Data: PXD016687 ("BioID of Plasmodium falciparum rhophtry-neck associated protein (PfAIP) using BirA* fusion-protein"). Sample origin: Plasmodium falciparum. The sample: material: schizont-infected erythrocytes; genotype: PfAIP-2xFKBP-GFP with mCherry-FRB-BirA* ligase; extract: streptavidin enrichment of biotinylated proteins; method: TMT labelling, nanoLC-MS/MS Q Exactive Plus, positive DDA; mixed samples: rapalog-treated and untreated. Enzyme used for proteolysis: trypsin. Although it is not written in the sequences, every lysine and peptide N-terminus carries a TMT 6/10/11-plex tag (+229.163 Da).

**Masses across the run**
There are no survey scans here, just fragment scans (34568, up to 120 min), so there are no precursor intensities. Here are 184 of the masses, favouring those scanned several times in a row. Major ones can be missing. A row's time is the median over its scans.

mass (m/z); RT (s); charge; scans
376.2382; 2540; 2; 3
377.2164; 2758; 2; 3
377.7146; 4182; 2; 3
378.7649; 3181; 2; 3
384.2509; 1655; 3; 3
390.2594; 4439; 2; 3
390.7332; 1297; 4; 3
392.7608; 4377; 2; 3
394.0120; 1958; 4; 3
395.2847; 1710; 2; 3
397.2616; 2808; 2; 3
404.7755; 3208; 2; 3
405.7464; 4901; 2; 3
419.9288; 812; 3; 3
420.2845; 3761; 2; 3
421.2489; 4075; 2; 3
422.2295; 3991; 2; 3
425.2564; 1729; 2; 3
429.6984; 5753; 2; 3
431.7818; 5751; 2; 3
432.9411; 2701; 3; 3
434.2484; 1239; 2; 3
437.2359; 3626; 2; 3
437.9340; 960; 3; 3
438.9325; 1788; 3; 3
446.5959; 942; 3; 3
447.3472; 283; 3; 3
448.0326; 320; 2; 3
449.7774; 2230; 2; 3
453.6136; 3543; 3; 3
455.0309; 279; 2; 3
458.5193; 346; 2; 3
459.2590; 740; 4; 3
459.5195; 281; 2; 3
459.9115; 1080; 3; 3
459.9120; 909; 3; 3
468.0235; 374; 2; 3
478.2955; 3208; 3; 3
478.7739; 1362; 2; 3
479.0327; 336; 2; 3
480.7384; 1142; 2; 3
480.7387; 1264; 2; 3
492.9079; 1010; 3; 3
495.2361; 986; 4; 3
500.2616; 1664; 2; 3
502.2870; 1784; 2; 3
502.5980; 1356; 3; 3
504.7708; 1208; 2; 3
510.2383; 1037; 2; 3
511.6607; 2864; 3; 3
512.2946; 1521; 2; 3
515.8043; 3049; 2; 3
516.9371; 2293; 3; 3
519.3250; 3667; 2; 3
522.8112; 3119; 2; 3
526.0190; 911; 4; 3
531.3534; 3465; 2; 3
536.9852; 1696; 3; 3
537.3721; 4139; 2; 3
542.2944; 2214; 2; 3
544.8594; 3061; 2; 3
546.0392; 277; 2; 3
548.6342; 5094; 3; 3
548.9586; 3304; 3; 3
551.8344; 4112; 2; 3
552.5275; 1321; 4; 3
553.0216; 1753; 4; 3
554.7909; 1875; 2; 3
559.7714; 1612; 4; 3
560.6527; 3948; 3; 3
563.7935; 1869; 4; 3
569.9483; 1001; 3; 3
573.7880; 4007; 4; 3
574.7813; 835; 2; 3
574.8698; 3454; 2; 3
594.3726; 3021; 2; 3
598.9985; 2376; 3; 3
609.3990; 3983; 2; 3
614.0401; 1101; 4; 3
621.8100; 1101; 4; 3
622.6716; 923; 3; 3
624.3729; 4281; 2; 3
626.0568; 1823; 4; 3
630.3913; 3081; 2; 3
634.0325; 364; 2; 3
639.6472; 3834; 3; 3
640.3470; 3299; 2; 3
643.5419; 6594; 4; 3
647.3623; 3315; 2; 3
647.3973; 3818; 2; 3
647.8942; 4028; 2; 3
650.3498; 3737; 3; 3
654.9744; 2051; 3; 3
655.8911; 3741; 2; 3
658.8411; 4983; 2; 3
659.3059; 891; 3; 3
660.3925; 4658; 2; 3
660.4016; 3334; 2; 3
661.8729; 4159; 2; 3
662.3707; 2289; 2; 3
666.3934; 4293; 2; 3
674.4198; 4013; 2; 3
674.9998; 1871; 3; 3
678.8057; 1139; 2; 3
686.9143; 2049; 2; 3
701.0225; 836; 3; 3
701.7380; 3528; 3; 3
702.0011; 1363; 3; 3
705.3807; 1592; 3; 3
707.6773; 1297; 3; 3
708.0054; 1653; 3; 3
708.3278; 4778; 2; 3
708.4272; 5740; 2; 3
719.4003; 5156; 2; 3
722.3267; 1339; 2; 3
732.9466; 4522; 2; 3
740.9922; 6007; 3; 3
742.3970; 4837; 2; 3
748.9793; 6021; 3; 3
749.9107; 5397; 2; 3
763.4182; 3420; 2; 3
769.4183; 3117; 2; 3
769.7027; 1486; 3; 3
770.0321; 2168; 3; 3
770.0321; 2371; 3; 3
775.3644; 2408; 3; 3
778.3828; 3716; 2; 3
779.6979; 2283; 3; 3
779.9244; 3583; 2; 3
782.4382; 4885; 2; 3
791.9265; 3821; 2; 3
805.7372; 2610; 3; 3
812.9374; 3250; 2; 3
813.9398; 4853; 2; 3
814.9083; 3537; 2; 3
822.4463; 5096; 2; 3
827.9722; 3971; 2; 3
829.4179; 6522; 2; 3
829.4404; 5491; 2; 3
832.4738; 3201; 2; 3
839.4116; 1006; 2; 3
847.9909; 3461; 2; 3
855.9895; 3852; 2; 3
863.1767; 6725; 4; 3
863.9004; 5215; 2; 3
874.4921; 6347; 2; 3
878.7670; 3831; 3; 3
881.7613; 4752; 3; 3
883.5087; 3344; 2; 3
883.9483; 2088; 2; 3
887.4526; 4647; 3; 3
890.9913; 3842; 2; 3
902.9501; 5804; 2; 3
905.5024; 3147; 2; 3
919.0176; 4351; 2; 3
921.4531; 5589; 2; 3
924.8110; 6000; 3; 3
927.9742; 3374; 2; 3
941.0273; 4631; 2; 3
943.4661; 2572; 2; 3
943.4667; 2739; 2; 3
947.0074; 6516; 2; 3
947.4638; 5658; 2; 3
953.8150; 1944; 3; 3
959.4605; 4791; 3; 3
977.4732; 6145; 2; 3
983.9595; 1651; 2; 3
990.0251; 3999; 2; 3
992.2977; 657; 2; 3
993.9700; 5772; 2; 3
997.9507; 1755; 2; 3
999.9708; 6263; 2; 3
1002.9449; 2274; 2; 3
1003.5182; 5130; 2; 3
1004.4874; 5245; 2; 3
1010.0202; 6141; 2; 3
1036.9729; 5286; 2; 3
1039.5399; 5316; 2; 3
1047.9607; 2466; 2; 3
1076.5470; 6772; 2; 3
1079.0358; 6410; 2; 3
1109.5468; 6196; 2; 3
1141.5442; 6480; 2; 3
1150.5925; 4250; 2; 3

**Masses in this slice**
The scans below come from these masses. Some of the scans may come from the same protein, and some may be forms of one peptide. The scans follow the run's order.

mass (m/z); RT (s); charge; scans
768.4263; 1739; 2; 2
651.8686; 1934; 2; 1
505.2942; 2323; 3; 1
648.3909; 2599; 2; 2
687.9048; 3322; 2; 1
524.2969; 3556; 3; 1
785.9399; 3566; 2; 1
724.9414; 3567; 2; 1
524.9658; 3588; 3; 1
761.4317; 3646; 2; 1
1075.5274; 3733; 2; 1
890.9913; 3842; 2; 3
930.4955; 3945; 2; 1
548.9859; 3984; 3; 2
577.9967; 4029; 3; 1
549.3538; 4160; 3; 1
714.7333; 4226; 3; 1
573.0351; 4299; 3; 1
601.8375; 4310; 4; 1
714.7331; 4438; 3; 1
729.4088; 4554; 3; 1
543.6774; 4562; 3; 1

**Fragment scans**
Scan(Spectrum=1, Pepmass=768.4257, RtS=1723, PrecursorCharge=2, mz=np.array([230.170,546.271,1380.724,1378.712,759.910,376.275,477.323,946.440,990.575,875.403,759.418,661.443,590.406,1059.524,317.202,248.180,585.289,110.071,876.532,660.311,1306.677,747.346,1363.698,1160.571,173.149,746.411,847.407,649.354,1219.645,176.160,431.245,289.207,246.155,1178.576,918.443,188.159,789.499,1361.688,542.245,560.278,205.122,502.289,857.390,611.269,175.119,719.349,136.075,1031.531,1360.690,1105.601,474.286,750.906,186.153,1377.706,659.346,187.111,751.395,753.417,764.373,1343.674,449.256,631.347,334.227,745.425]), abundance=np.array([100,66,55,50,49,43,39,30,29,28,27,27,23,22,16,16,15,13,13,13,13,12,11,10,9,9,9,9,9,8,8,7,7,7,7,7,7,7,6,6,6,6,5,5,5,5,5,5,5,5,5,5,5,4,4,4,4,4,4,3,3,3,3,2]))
Explained peaks: 376.275 [y1] | 477.323 [y2] | 590.406 [y3] | 661.443 [y4] | 789.499 [y5] | 876.532 [y6] | 990.575 [y7] | 1105.601 [y8] | 1219.645 [y9] | 317.202 [b1] | 431.245 [b2] | 546.271 [b3] | 660.311 [b4] | 747.346 [b5] | 875.403 [b6] | 946.440 [b7] | 1059.524 [b8] | 1160.571 [b9] | 857.390 [b6-H2O] | 289.207 [a1] | 719.349 [a5] | 847.407 [a6] | 918.443 [a7] | 1031.531 [a8] | 759.418 [p-H2O++] | 759.910 [p-NH3++] | 230.170 [tag ion]
Top candidate: SNDNSQALTK [very strong, 99%]

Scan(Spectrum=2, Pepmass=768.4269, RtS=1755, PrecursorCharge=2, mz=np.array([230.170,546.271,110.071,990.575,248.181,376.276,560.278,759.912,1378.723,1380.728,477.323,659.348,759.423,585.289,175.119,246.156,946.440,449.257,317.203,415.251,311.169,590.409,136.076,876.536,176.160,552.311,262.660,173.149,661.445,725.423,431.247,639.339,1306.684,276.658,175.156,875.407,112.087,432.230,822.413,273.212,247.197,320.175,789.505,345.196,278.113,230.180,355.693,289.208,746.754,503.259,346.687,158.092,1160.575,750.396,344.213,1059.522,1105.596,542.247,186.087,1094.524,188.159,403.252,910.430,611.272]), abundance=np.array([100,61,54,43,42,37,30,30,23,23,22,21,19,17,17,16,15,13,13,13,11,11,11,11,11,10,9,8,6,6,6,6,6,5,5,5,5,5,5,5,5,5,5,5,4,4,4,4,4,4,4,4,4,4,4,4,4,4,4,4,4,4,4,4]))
The same precursor as scan 1. Recurring here: scan 1's y1, y2, y3, y4, y5, y6, y7 and y8.
Explained peaks: 376.276 [y1] | 477.323 [y2] | 590.409 [y3] | 661.445 [y4] | 789.505 [y5] | 876.536 [y6] | 990.575 [y7] | 1105.596 [y8] | 317.203 [b1] | 431.247 [b2] | 546.271 [b3] | 875.407 [b6] | 946.440 [b7] | 1059.522 [b8] | 1160.575 [b9] | 289.208 [a1] | 403.252 [a2] | 759.423 [p-H2O++] | 759.912 [p-NH3++] | 230.170 [tag ion]
Top candidate: SNDNSQALTK [very strong, 99%]

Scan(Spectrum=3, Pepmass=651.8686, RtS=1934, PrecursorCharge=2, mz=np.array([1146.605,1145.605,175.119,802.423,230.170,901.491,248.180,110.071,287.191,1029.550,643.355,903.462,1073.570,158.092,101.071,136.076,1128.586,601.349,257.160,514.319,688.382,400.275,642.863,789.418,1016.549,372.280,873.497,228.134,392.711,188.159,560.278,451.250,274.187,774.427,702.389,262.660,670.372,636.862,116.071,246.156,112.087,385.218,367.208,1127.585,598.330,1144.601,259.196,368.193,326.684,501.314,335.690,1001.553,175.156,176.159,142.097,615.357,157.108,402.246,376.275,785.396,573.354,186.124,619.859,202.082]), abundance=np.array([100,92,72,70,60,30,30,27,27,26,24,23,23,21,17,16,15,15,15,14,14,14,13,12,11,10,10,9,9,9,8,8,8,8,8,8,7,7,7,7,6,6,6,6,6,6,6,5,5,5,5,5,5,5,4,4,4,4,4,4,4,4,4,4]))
Explained peaks: 175.119 [y1] | 274.187 [y2] | 402.246 [y3] | 501.314 [y4] | 615.357 [y5] | 702.389 [y6] | 789.418 [y7] | 903.462 [y8] | 1016.549 [y9] | 287.191 [b1] | 400.275 [b2] | 514.319 [b3] | 601.349 [b4] | 688.382 [b5] | 802.423 [b6] | 901.491 [b7] | 1029.550 [b8] | 157.108 [y1-H2O] | 158.092 [y1-NH3] | 257.160 [y2-NH3] | 385.218 [y3-NH3] | 598.330 [y5-NH3] | 670.372 [b5-H2O] | 785.396 [b6-NH3] | 259.196 [a1] | 372.280 [a2] | 573.354 [a4] | 774.427 [a6] | 873.497 [a7] | 1001.553 [a8] | 642.863 [p-H2O++] | 643.355 [p-NH3++] | 202.082 [int NS] | 228.134 [int LN] | 101.071 [imm Q] | 112.087 [imm R-NH3] | 230.170 [tag ion]
Top candidate: GLNSSNVQVR [very strong, 99%]

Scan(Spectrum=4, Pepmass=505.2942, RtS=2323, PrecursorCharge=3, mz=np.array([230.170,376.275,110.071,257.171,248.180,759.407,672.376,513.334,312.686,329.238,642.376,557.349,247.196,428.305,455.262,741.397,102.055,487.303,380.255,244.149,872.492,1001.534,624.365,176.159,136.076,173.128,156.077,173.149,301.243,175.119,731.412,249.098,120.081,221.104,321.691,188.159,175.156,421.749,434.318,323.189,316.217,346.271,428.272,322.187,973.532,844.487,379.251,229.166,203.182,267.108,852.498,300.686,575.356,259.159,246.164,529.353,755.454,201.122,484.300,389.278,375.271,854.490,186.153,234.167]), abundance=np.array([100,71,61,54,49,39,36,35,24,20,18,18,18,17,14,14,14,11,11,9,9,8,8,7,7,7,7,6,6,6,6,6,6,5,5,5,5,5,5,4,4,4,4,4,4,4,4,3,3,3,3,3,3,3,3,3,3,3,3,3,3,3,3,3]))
Explained peaks: 376.275 [y1] | 513.334 [y2] | 257.171 [y2++] | 642.376 [y3] | 321.691 [y3++] | 755.454 [y4] | 421.749 [y5++] | 329.238 [b1] | 428.305 [b2] | 557.349 [b3] | 672.376 [b4] | 759.407 [b5] | 872.492 [b6] | 1001.534 [b7] | 624.365 [y3-H2O] | 312.686 [y3-H2O++] | 741.397 [b5-H2O] | 301.243 [a1] | 529.353 [a3] | 731.412 [a5] | 973.532 [a7] | 173.128 [int SI-CO] | 201.122 [int SI] | 249.098 [int EH-H2O] | 267.108 [int EH] | 102.055 [imm E] | 110.071 [imm H] | 230.170 [tag ion]
Top candidate: VVEN(+0.98)SIEHK [very strong, 99%]

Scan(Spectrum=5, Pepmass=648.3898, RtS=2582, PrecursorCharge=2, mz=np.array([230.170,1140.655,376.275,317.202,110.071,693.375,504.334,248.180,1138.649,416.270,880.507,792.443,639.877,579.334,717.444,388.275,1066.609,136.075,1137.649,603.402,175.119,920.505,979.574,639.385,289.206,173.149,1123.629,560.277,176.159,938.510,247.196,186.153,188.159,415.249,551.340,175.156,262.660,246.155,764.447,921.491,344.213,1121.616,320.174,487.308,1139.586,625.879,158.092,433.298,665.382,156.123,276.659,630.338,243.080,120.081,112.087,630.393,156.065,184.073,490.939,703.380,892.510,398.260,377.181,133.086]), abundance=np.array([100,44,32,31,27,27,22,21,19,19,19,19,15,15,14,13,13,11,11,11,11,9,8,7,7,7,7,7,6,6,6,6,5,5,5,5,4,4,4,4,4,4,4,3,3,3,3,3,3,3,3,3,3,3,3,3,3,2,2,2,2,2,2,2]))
Explained peaks: 376.275 [y1] | 504.334 [y2] | 603.402 [y3] | 717.444 [y4] | 880.507 [y5] | 979.574 [y6] | 317.202 [b1] | 416.270 [b2] | 579.334 [b3] | 693.375 [b4] | 792.443 [b5] | 920.505 [b6] | 487.308 [y2-NH3] | 398.260 [b2-H2O] | 289.206 [a1] | 388.275 [a2] | 551.340 [a3] | 665.382 [a4] | 764.447 [a5] | 892.510 [a6] | 639.385 [p-H2O++] | 639.877 [p-NH3++] | 377.181 [int VYN] | 136.075 [imm Y] | 230.170 [tag ion]
Top candidate: SVYNVQK [very strong, 99%]

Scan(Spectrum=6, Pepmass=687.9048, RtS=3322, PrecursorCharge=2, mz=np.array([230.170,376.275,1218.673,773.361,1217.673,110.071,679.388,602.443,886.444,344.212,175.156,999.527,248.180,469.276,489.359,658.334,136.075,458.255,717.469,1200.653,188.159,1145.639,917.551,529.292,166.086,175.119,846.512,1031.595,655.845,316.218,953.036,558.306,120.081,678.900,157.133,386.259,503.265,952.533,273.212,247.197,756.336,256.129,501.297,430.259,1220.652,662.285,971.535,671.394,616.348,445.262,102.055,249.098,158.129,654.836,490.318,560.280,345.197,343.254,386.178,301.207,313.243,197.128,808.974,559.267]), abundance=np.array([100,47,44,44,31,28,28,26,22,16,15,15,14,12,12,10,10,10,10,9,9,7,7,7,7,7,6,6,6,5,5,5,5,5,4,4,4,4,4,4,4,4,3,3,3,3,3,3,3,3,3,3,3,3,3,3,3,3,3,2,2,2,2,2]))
Explained peaks: 376.275 [y1] | 489.359 [y2] | 602.443 [y3] | 717.469 [y4] | 846.512 [y5] | 917.551 [y6] | 1031.595 [y7] | 344.212 [b1] | 458.255 [b2] | 529.292 [b3] | 658.334 [b4] | 773.361 [b5] | 886.444 [b6] | 999.527 [b7] | 756.336 [b5-NH3] | 316.218 [a1] | 430.259 [a2] | 501.297 [a3] | 971.535 [a7] | 678.900 [p-H2O++] | 679.388 [p-NH3++] | 102.055 [imm E] | 230.170 [tag ion]
Top candidate: NNAEDLIK [very strong, 99%]

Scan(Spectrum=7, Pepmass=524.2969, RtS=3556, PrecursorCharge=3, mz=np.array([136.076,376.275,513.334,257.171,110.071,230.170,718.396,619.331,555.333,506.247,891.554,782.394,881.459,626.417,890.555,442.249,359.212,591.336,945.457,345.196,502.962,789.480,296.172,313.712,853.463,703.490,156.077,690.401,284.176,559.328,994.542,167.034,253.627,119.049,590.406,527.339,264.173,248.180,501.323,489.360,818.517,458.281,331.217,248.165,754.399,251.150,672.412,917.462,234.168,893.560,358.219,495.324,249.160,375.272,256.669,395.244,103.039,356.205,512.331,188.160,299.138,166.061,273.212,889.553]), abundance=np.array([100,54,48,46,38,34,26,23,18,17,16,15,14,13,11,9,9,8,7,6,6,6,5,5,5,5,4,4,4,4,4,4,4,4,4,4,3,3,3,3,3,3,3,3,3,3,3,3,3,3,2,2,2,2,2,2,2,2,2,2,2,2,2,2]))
Explained peaks: 376.275 [y1] | 513.334 [y2] | 257.171 [y2++] | 626.417 [y3] | 313.712 [y3++] | 789.480 [y4] | 395.244 [y4++] | 359.212 [b1] | 506.247 [b2] | 619.331 [b3] | 782.394 [b4] | 945.457 [b5] | 495.324 [y2-H2O] | 442.249 [b2-CH4SO] | 555.333 [b3-CH4SO] | 718.396 [b4-CH4SO] | 881.459 [b5-CH4SO] | 994.542 [b6-CH4SO] | 331.217 [a1] | 591.336 [a3] | 754.399 [a4] | 917.462 [a5] | 502.962 [p-CH4SO+++] | 251.150 [int LH] | 110.071 [imm H] | 136.076 [imm Y] | 230.170 [tag ion]
Top candidate: EM(+15.99)IYYLHK [very strong, 99%]

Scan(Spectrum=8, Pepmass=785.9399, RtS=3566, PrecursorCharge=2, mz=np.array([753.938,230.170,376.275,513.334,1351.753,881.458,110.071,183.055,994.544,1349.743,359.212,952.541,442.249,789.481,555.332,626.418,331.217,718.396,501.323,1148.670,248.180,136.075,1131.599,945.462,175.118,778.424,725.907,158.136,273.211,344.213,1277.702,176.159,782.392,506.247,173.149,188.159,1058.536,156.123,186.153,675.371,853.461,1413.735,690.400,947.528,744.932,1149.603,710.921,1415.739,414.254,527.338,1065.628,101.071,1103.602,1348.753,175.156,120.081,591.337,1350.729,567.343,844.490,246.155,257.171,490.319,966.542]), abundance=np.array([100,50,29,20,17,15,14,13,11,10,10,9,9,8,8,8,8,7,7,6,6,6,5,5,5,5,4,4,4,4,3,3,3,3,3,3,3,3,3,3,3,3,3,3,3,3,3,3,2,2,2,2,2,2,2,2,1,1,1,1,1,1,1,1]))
Same neutral mass as scan 7, at another charge and at about the same time. Recurring here: that scan's b1, b2, b4, b5, y1, y2, y3 and y4.
Explained peaks: 376.275 [y1] | 513.334 [y2] | 626.418 [y3] | 789.481 [y4] | 952.541 [y5] | 1065.628 [y6] | 359.212 [b1] | 506.247 [b2] | 782.392 [b4] | 945.462 [b5] | 1058.536 [b6] | 1148.670 [y7-CH4SO] | 442.249 [b2-CH4SO] | 555.332 [b3-CH4SO] | 718.396 [b4-CH4SO] | 881.458 [b5-CH4SO] | 994.544 [b6-CH4SO] | 1131.599 [b7-CH4SO] | 331.217 [a1] | 591.337 [a3] | 753.938 [p-CH4SO++] | 110.071 [imm H] | 136.075 [imm Y] | 230.170 [tag ion]
Top candidate: EM(+15.99)IYYLHK [very strong, 99%]

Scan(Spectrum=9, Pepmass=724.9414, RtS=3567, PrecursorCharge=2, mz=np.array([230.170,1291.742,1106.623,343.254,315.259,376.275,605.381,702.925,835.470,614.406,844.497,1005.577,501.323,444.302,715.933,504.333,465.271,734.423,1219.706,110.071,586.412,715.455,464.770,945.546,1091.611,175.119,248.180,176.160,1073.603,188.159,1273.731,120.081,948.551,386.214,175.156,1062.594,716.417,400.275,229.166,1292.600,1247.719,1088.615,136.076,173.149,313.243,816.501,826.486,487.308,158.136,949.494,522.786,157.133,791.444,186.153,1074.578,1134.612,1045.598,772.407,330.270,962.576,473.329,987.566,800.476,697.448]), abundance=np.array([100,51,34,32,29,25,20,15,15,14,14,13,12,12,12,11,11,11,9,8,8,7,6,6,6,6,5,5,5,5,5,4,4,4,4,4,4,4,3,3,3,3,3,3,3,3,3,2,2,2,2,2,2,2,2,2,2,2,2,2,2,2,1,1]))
Explained peaks: 376.275 [y1] | 504.333 [y2] | 605.381 [y3] | 734.423 [y4] | 835.470 [y5] | 948.551 [y6] | 1005.577 [y7] | 1106.623 [y8] | 343.254 [b1] | 444.302 [b2] | 501.323 [b3] | 614.406 [b4] | 715.455 [b5] | 844.497 [b6] | 945.546 [b7] | 1073.603 [b8] | 487.308 [y2-NH3] | 716.417 [y4-H2O] | 987.566 [y7-H2O] | 1088.615 [y8-H2O] | 697.448 [b5-H2O] | 826.486 [b6-H2O] | 315.259 [a1] | 473.329 [a3] | 586.412 [a4] | 816.501 [a6] | 715.933 [p-H2O++] | 230.170 [tag ion]
Top candidate: ITGLTETQK [very strong, 99%]

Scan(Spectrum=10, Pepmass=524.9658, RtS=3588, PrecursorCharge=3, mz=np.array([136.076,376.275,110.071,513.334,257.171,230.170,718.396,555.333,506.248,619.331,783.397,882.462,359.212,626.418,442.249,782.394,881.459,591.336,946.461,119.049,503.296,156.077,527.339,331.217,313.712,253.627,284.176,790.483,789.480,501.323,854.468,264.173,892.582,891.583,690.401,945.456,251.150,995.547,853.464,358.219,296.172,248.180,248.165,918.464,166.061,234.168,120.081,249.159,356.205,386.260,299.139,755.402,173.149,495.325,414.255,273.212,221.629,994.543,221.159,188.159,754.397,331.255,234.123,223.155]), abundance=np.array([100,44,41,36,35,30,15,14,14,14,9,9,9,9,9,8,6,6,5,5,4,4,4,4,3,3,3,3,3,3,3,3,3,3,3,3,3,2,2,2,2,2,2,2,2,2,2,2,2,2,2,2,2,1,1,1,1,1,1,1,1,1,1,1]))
Explained peaks: 376.275 [y1] | 513.334 [y2] | 257.171 [y2++] | 626.418 [y3] | 313.712 [y3++] | 789.480 [y4] | 359.212 [b1] | 506.248 [b2] | 619.331 [b3] | 782.394 [b4] | 945.456 [b5] | 495.325 [y2-H2O] | 442.249 [b2-CH4SO] | 555.333 [b3-CH4SO] | 718.396 [b4-CH4SO] | 881.459 [b5-CH4SO] | 994.543 [b6-CH4SO] | 331.217 [a1] | 591.336 [a3] | 754.397 [a4] | 223.155 [int LH-CO] | 251.150 [int LH] | 110.071 [imm H] | 136.076 [imm Y] | 230.170 [tag ion] | 755.402 [a4 iso1] | 783.397 [b4 iso1] | 790.483 [y4 iso1] | 882.462 [b5-CH4SO iso1] | 946.461 [b5 iso1] | 995.547 [b6-CH4SO iso1]
Top candidate: EM(+15.99)IYYLHK isolated at M+2 [very strong, 99%]

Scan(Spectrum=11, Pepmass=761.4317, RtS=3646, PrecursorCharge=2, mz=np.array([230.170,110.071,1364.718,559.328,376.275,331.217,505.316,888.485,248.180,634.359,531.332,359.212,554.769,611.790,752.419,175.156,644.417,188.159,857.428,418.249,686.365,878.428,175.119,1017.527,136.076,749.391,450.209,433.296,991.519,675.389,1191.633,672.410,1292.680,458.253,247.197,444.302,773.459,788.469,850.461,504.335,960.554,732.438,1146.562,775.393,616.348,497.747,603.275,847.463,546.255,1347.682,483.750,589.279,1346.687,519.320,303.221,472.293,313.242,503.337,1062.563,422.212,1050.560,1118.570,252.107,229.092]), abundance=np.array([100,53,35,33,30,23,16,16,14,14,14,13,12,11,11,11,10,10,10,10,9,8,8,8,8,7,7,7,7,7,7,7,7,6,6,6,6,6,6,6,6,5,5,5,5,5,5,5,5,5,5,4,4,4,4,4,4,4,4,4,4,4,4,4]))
Explained peaks: 376.275 [y1] | 505.316 [y2] | 634.359 [y3] | 749.391 [y4] | 878.428 [y5] | 991.519 [y6] | 1191.633 [y8] | 331.217 [b1] | 418.249 [b2] | 531.332 [b3] | 644.417 [b4] | 773.459 [b5] | 888.485 [b6] | 1017.527 [b7] | 1146.562 [b8] | 616.348 [y3-H2O] | 303.221 [a1] | 503.337 [a3] | 1118.570 [a8] | 752.419 [p-H2O++] | 230.170 [tag ion]
Top candidate: TSLLEDQ(+0.98)EK [strong, 90%]

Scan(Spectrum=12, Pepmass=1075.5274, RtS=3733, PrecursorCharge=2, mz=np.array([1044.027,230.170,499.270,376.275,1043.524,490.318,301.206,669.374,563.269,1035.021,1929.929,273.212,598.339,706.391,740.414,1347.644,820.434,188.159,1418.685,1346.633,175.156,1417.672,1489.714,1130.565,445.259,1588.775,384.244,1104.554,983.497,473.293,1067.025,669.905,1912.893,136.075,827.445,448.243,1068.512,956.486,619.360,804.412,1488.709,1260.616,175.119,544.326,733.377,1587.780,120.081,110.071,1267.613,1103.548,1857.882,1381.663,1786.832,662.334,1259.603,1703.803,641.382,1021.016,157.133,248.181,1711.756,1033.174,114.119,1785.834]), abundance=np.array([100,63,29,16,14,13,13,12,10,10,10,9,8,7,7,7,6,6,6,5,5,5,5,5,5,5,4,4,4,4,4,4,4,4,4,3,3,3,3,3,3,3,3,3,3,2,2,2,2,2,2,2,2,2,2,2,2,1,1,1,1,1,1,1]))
Explained peaks: none made
Top candidate: no confident match

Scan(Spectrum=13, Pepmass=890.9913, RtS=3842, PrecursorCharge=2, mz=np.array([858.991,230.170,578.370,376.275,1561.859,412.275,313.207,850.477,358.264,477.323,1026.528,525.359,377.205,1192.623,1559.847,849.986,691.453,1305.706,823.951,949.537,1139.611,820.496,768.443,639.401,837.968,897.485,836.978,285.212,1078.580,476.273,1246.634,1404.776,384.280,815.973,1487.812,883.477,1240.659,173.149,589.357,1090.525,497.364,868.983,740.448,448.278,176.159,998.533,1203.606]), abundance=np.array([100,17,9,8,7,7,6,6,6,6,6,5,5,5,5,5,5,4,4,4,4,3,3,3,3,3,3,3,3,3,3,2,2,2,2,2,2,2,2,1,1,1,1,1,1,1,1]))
Explained peaks: 376.275 [y1] | 477.323 [y2] | 578.370 [y3] | 691.453 [y4] | 820.496 [y5] | 949.537 [y6] | 1078.580 [y7] | 1192.623 [y8] | 1305.706 [y9] | 1404.776 [y10] | 377.205 [b1] | 476.273 [b2] | 589.357 [b3] | 1090.525 [b7] | 1203.606 [b8] | 358.264 [y1-H2O] | 412.275 [b2-CH4SO] | 525.359 [b3-CH4SO] | 639.401 [b4-CH4SO] | 768.443 [b5-CH4SO] | 897.485 [b6-CH4SO] | 1026.528 [b7-CH4SO] | 1139.611 [b8-CH4SO] | 1240.659 [b9-CH4SO] | 448.278 [a2] | 858.991 [p-CH4SO++] | 230.170 [tag ion]
Top candidate: M(+15.99)VLNEEEITTK [very strong, 99%]

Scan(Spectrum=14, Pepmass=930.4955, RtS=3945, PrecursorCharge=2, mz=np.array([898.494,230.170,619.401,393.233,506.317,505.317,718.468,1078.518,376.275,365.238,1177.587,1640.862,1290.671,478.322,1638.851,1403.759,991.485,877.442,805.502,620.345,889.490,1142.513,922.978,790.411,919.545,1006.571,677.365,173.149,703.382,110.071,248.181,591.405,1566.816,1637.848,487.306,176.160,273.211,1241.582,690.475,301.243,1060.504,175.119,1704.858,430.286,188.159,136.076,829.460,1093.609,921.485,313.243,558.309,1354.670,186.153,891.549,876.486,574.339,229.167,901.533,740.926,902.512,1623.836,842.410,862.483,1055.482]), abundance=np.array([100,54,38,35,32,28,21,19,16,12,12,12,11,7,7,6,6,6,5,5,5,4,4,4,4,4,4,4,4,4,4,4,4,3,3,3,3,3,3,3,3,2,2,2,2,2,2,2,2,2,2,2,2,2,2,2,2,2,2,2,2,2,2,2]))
Explained peaks: 376.275 [y1] | 505.317 [y2] | 620.345 [y3] | 1055.482 [y7] | 1142.513 [y8] | 1241.582 [y9] | 1354.670 [y10] | 393.233 [b1] | 506.317 [b2] | 619.401 [b3] | 718.468 [b4] | 805.502 [b5] | 919.545 [b6] | 1006.571 [b7] | 1093.609 [b8] | 487.306 [y2-H2O] | 703.382 [y4-CH4SO] | 790.411 [y5-CH4SO] | 877.442 [y6-CH4SO] | 991.485 [y7-CH4SO] | 1078.518 [y8-CH4SO] | 1177.587 [y9-CH4SO] | 1290.671 [y10-CH4SO] | 1403.759 [y11-CH4SO] | 901.533 [b6-H2O] | 902.512 [b6-NH3] | 365.238 [a1] | 478.322 [a2] | 591.405 [a3] | 690.475 [a4] | 891.549 [a6] | 898.494 [p-CH4SO++] | 921.485 [p-H2O++] | 136.076 [imm Y] | 230.170 [tag ion]
Top candidate: YILVSNSSM(+15.99)DQ(+0.98)K [very strong, 99%]

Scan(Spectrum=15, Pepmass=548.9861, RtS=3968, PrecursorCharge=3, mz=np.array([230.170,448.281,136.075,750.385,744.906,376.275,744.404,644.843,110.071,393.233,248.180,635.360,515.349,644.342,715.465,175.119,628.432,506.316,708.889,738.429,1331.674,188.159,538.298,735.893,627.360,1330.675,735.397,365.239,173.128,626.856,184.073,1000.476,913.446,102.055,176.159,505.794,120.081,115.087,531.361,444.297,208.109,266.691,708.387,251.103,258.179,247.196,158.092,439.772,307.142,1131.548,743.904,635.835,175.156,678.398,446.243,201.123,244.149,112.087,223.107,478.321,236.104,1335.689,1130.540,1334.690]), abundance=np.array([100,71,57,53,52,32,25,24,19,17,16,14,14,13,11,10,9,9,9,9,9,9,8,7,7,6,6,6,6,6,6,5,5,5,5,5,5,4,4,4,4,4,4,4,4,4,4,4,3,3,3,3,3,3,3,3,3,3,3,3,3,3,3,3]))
Explained peaks: 376.275 [y1] | 266.691 [y2++] | 448.281 [y5++] | 505.794 [y6++] | 626.856 [y8++] | 393.233 [b1] | 506.316 [b2] | 635.360 [b3] | 750.385 [b4] | 913.446 [b5] | 1000.476 [b6] | 515.349 [y2-NH3] | 258.179 [y2-NH3++] | 628.432 [y3-NH3] | 715.465 [y4-NH3] | 439.772 [y5-NH3++] | 365.239 [a1] | 478.321 [a2] | 173.128 [int SL-CO] | 201.123 [int SL] | 223.107 [int YS-CO] | 251.103 [int YS] | 102.055 [imm E] | 112.087 [imm R-NH3] | 136.075 [imm Y] | 230.170 [tag ion] | 627.360 [y8++ iso1]
Top candidate: YLEDYSLRK [very strong, 99%]

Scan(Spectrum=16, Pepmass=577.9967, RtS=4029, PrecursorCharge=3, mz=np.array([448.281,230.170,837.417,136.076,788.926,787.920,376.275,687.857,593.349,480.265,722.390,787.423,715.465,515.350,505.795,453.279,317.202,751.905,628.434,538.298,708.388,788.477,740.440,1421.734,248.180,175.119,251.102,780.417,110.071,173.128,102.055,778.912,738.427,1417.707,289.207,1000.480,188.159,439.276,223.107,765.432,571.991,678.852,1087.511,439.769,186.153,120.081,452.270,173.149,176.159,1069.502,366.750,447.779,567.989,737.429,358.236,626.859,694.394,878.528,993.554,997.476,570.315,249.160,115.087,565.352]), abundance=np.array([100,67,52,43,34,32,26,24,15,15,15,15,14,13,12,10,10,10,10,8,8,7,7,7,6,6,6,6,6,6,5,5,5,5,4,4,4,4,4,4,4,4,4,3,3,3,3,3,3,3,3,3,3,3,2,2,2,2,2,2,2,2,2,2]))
Compared with scan 15, the neutral mass is about 87.03 Da heavier. Recurring here: that scan's y1, y5++, y6++ and y8++. Shifted by that mass: scan 15's b1 to 480.265 (b2 here), b2 to 593.349 (b3 here), b3 to 722.390 (b4 here), b4 to 837.417 (b5 here), b5 to 1000.480 (b6 here).
Explained peaks: 376.275 [y1] | 366.750 [y4++] | 448.281 [y5++] | 505.795 [y6++] | 570.315 [y7++] | 626.859 [y8++] | 708.388 [y9++] | 317.202 [b1] | 480.265 [b2] | 593.349 [b3] | 722.390 [b4] | 837.417 [b5] | 1000.480 [b6] | 1087.511 [b7] | 678.852 [b9++] | 515.350 [y2-NH3] | 628.434 [y3-NH3] | 715.465 [y4-NH3] | 358.236 [y4-NH3++] | 878.528 [y5-NH3] | 439.276 [y5-H2O++] | 439.769 [y5-NH3++] | 993.554 [y6-NH3] | 1069.502 [b7-H2O] | 289.207 [a1] | 452.270 [a2] | 565.352 [a3] | 694.394 [a4] | 571.991 [p-H2O+++] | 223.107 [int YS-CO] | 251.102 [int YS] | 102.055 [imm E] | 136.076 [imm Y] | 230.170 [tag ion]
Top candidate: SYLEDYSLRK [very strong, 99%]

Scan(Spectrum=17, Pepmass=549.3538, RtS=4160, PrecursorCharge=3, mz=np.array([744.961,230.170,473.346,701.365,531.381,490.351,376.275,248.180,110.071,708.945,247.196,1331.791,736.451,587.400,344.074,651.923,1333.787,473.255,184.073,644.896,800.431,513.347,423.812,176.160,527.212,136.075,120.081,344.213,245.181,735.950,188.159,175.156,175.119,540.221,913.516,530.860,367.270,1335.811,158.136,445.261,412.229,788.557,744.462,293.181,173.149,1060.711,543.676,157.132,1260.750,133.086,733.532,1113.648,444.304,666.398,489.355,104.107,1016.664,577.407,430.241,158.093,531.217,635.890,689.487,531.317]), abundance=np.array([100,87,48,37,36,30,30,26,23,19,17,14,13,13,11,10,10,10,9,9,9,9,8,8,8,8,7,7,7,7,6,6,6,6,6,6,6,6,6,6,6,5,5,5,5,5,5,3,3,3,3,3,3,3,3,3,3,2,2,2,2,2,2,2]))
Explained peaks: 376.275 [y1] | 733.532 [y2] | 367.270 [y2++] | 423.812 [y3++] | 473.346 [y4++] | 1060.711 [y5] | 530.860 [y5++] | 587.400 [y6++] | 651.923 [y7++] | 344.213 [b1] | 473.255 [b2] | 701.365 [b4] | 800.431 [b5] | 913.516 [b6] | 635.890 [b7++] | 445.261 [a2] | 543.676 [p-NH3+++] | 230.170 [tag ion]
Top candidate: NELDVLKK [strong, 95%]

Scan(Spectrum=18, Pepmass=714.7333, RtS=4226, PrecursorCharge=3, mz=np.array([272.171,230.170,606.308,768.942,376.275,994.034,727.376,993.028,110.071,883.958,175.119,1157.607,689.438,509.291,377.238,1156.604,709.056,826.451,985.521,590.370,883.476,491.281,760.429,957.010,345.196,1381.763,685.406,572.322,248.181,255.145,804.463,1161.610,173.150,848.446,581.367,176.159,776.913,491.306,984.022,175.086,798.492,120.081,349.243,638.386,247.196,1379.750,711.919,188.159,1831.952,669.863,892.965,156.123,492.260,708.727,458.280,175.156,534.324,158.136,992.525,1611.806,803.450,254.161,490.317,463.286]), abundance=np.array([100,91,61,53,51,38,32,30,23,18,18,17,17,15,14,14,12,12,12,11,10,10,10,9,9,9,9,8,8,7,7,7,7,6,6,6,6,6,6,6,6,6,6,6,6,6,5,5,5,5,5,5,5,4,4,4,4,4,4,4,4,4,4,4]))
Explained peaks: 376.275 [y1] | 491.306 [y2] | 590.370 [y3] | 689.438 [y4] | 804.463 [y5] | 581.367 [y6++] | 883.476 [y11++] | 377.238 [b1] | 491.281 [b2] | 669.863 [b7++] | 727.376 [b8++] | 776.913 [b9++] | 826.451 [b10++] | 883.958 [b11++] | 760.429 [y9-H2O++] | 349.243 [a1] | 463.286 [a2] | 708.727 [p-H2O+++] | 709.056 [p-NH3+++] | 120.081 [imm F] | 230.170 [tag ion]
Top candidate: FNNNFDKDVVDK [very strong, 99%]

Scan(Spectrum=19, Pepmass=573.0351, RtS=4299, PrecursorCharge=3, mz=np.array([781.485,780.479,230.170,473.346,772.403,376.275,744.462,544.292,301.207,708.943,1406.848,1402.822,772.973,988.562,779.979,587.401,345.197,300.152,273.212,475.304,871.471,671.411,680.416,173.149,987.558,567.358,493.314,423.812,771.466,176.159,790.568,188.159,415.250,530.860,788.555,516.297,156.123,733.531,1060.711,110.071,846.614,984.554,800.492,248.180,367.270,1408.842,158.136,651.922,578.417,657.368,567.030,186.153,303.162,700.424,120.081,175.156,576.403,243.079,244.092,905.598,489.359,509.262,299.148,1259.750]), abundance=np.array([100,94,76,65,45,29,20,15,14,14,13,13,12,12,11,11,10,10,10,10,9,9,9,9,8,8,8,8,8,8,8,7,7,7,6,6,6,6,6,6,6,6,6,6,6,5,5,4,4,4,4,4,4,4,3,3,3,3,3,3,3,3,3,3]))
Against scan 17, the neutral mass is about 71.04 Da heavier. The peaks in common include scan 17's y2, y2++, y3++, y4++, y5, y5++, y6++ and y7++. Shifted by that mass: scan 17's b1 to 415.250 (b2 here), b2 to 544.292 (b3 here), b4 to 772.403 (b5 here), b5 to 871.471 (b6 here), b6 to 984.554 (b7 here).
Explained peaks: 376.275 [y1] | 733.531 [y2] | 367.270 [y2++] | 846.614 [y3] | 423.812 [y3++] | 473.346 [y4++] | 1060.711 [y5] | 530.860 [y5++] | 587.401 [y6++] | 651.922 [y7++] | 708.943 [y8++] | 301.207 [b1] | 415.250 [b2] | 544.292 [b3] | 772.403 [b5] | 871.471 [b6] | 984.554 [b7] | 671.411 [b8++] | 700.424 [y8-NH3++] | 273.212 [a1] | 516.297 [a3] | 567.030 [p-H2O+++] | 567.358 [p-NH3+++] | 230.170 [tag ion]
Top candidate: ANELDVLKK [very strong, 99%]

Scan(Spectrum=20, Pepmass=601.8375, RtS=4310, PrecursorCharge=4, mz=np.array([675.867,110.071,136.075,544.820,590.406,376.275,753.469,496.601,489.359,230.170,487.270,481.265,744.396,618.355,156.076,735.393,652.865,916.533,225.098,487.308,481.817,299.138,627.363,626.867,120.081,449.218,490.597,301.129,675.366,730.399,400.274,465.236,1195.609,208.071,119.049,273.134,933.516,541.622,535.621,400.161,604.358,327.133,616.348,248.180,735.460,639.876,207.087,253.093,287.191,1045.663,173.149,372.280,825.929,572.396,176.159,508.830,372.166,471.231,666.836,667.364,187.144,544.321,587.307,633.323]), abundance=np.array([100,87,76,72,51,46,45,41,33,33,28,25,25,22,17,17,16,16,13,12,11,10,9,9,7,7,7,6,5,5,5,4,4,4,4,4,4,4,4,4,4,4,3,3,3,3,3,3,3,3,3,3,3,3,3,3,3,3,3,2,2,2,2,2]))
Explained peaks: 376.275 [y1] | 489.359 [y2] | 590.406 [y3] | 753.469 [y4] | 916.533 [y5] | 287.191 [b1] | 400.274 [b2] | 487.308 [b3] | 616.348 [b4] | 544.820 [b6++] | 618.355 [b7++] | 675.867 [b8++] | 744.396 [b9++] | 496.601 [b9+++] | 825.929 [b10++] | 572.396 [y3-H2O] | 735.460 [y4-H2O] | 735.393 [b9-H2O++] | 372.280 [a2] | 225.098 [int N(+0.98)H-CO] | 253.093 [int N(+0.98)H] | 273.134 [int HY-CO] | 299.138 [int YY-CO] | 301.129 [int HY] | 327.133 [int YY] | 400.161 [int FN(+0.98)H] | 110.071 [imm H] | 120.081 [imm F] | 136.075 [imm Y] | 230.170 [tag ion]
Top candidate: GISEKDFN(+0.98)HYYTLK isolated at M+1 [strong, 90%]

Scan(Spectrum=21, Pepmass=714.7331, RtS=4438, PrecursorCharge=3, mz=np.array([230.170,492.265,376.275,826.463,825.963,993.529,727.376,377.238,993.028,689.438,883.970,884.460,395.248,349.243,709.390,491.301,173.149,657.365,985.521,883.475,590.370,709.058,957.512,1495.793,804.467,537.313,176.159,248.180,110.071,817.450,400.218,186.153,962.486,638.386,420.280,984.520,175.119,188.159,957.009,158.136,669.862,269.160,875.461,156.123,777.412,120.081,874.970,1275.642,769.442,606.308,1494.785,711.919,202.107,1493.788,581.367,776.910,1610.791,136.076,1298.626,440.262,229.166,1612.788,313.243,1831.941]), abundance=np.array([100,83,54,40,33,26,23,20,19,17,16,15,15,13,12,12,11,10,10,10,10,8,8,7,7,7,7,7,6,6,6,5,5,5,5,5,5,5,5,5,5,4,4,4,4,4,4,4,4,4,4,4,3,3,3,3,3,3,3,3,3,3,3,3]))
The same precursor as scan 18, but 4 min later. Shared peaks include that scan's b9++, y1, y2, y3, y4, y5, y6++ and y11++.
Explained peaks: 376.275 [y1] | 491.301 [y2] | 590.370 [y3] | 689.438 [y4] | 804.467 [y5] | 581.367 [y6++] | 883.475 [y11++] | 377.238 [b1] | 669.862 [b7++] | 727.376 [b8++] | 776.910 [b9++] | 349.243 [a1] | 709.058 [p-NH3+++] | 120.081 [imm F] | 230.170 [tag ion] | 709.390 [p-NH3+++ iso1] | 777.412 [b9++ iso1] | 883.970 [y11++ iso1]
Top candidate: FNNNFDKDVVDK [very strong, 99%]

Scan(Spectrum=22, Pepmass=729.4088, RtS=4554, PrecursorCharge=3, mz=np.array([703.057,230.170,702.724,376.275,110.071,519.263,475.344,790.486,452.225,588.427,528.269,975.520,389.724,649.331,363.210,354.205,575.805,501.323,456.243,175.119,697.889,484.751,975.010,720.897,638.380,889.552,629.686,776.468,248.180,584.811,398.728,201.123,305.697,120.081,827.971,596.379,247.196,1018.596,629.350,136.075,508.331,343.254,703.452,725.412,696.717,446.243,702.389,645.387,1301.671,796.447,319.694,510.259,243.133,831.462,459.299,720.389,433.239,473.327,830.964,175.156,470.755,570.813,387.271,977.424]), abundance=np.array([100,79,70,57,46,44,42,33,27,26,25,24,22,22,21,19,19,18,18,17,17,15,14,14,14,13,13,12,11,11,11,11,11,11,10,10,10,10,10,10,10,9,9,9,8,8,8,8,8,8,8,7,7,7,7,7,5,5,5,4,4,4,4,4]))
Explained peaks: 376.275 [y1] | 475.344 [y2] | 588.427 [y3] | 703.452 [y4] | 790.486 [y5] | 889.552 [y6] | 1018.596 [y7] | 501.323 [b3] | 638.380 [b4] | 319.694 [b4++] | 725.412 [b5] | 363.210 [b5++] | 796.447 [b6] | 398.728 [b6++] | 456.243 [b7++] | 484.751 [b8++] | 528.269 [b9++] | 584.811 [b10++] | 649.331 [b11++] | 354.205 [b5-H2O++] | 389.724 [b6-H2O++] | 519.263 [b9-H2O++] | 575.805 [b10-H2O++] | 473.327 [a3] | 201.123 [int SL] | 243.133 [int LE] | 110.071 [imm H] | 230.170 [tag ion]
Top candidate: GLTHSAN(+0.98)GSLEVSDIVK [very strong, 98%]

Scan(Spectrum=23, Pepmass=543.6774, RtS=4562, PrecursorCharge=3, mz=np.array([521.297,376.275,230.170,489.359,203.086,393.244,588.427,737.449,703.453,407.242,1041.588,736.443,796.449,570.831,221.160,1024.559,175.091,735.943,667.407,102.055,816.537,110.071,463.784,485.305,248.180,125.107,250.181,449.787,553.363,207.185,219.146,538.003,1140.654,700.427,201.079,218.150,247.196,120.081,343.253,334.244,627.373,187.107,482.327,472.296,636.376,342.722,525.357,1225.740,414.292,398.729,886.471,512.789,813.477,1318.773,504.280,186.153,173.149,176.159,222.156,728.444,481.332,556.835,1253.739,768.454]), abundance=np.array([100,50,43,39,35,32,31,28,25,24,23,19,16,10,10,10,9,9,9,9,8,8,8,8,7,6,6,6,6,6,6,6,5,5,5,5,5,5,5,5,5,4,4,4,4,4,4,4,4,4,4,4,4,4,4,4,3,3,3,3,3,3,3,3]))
Explained peaks: 376.275 [y1] | 489.359 [y2] | 588.427 [y3] | 703.453 [y4] | 816.537 [y5] | 343.253 [b1] | 250.181 [b2++] | 342.722 [b4++] | 813.477 [b5] | 407.242 [b5++] | 463.784 [b6++] | 1041.588 [b7] | 521.297 [b7++] | 1140.654 [b8] | 570.831 [b8++] | 1253.739 [b9] | 627.373 [b9++] | 482.327 [b2-NH3] | 553.363 [b3-NH3] | 667.407 [b4-NH3] | 796.449 [b5-NH3] | 398.729 [b5-NH3++] | 1024.559 [b7-NH3] | 512.789 [b7-NH3++] | 1225.740 [a9] | 538.003 [p-NH3+++] | 102.055 [imm E] | 230.170 [tag ion]
Top candidate: IRANELDVLK [very strong, 99%]

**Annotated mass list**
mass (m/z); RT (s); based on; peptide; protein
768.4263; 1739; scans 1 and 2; SNDNSQALTK; MSP1
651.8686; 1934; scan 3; GLNSSNVQVR; Karyopherin beta (Q7KAU3)
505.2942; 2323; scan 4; VVEN(+0.98)SIEHK; MSP1
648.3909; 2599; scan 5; SVYNVQK; MSP1
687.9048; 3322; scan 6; NNAEDLIK; Karyopherin beta (Q7KAU3)
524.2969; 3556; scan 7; EM(+15.99)IYYLHK; MSP1
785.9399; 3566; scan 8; EM(+15.99)IYYLHK; MSP1
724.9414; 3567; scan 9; ITGLTETQK; MSP1
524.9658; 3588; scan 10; EM(+15.99)IYYLHK isolated at M+2; MSP1
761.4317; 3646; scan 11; TSLLEDQ(+0.98)EK; Karyopherin beta (Q7KAU3)
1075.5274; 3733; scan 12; unknown; -
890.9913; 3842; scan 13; M(+15.99)VLNEEEITTK; MSP1
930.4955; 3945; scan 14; YILVSNSSM(+15.99)DQ(+0.98)K; MSP1
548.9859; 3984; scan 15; YLEDYSLRK; MSP1
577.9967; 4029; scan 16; SYLEDYSLRK; MSP1
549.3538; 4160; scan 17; NELDVLKK; MSP1 (or a close relative)
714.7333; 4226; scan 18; FNNNFDKDVVDK; MSP1 (or a close relative)
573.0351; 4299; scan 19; ANELDVLKK; MSP1
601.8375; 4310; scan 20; GISEKDFN(+0.98)HYYTLK isolated at M+1; MSP1
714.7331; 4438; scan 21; FNNNFDKDVVDK; MSP1 (or a close relative)
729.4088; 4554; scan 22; GLTHSAN(+0.98)GSLEVSDIVK; MSP1
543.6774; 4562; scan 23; IRANELDVLK; MSP1

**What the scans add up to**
- Scans 1, 2, 4, 5, 7, 8, 9, 10, 13, 14, 15, 16, 17, 18, 19, 20, 21, 22 and 23: 15 peptides of Merozoite surface protein 1 (MSP1, Q8I0U8). These scans cover residues 51-61, 224-234, 521-532, 557-563, 569-592, 620-636, 778-796, 816-827, 883-890 and 1029-1037 of its 1720 residues. 2 of the peptides could also come from a close relative.
- Scans 3, 6 and 11: 3 peptides of Karyopherin beta (Q7KAU3). These scans cover residues 194-203, 685-693 and 1014-1021 of its 1123 residues.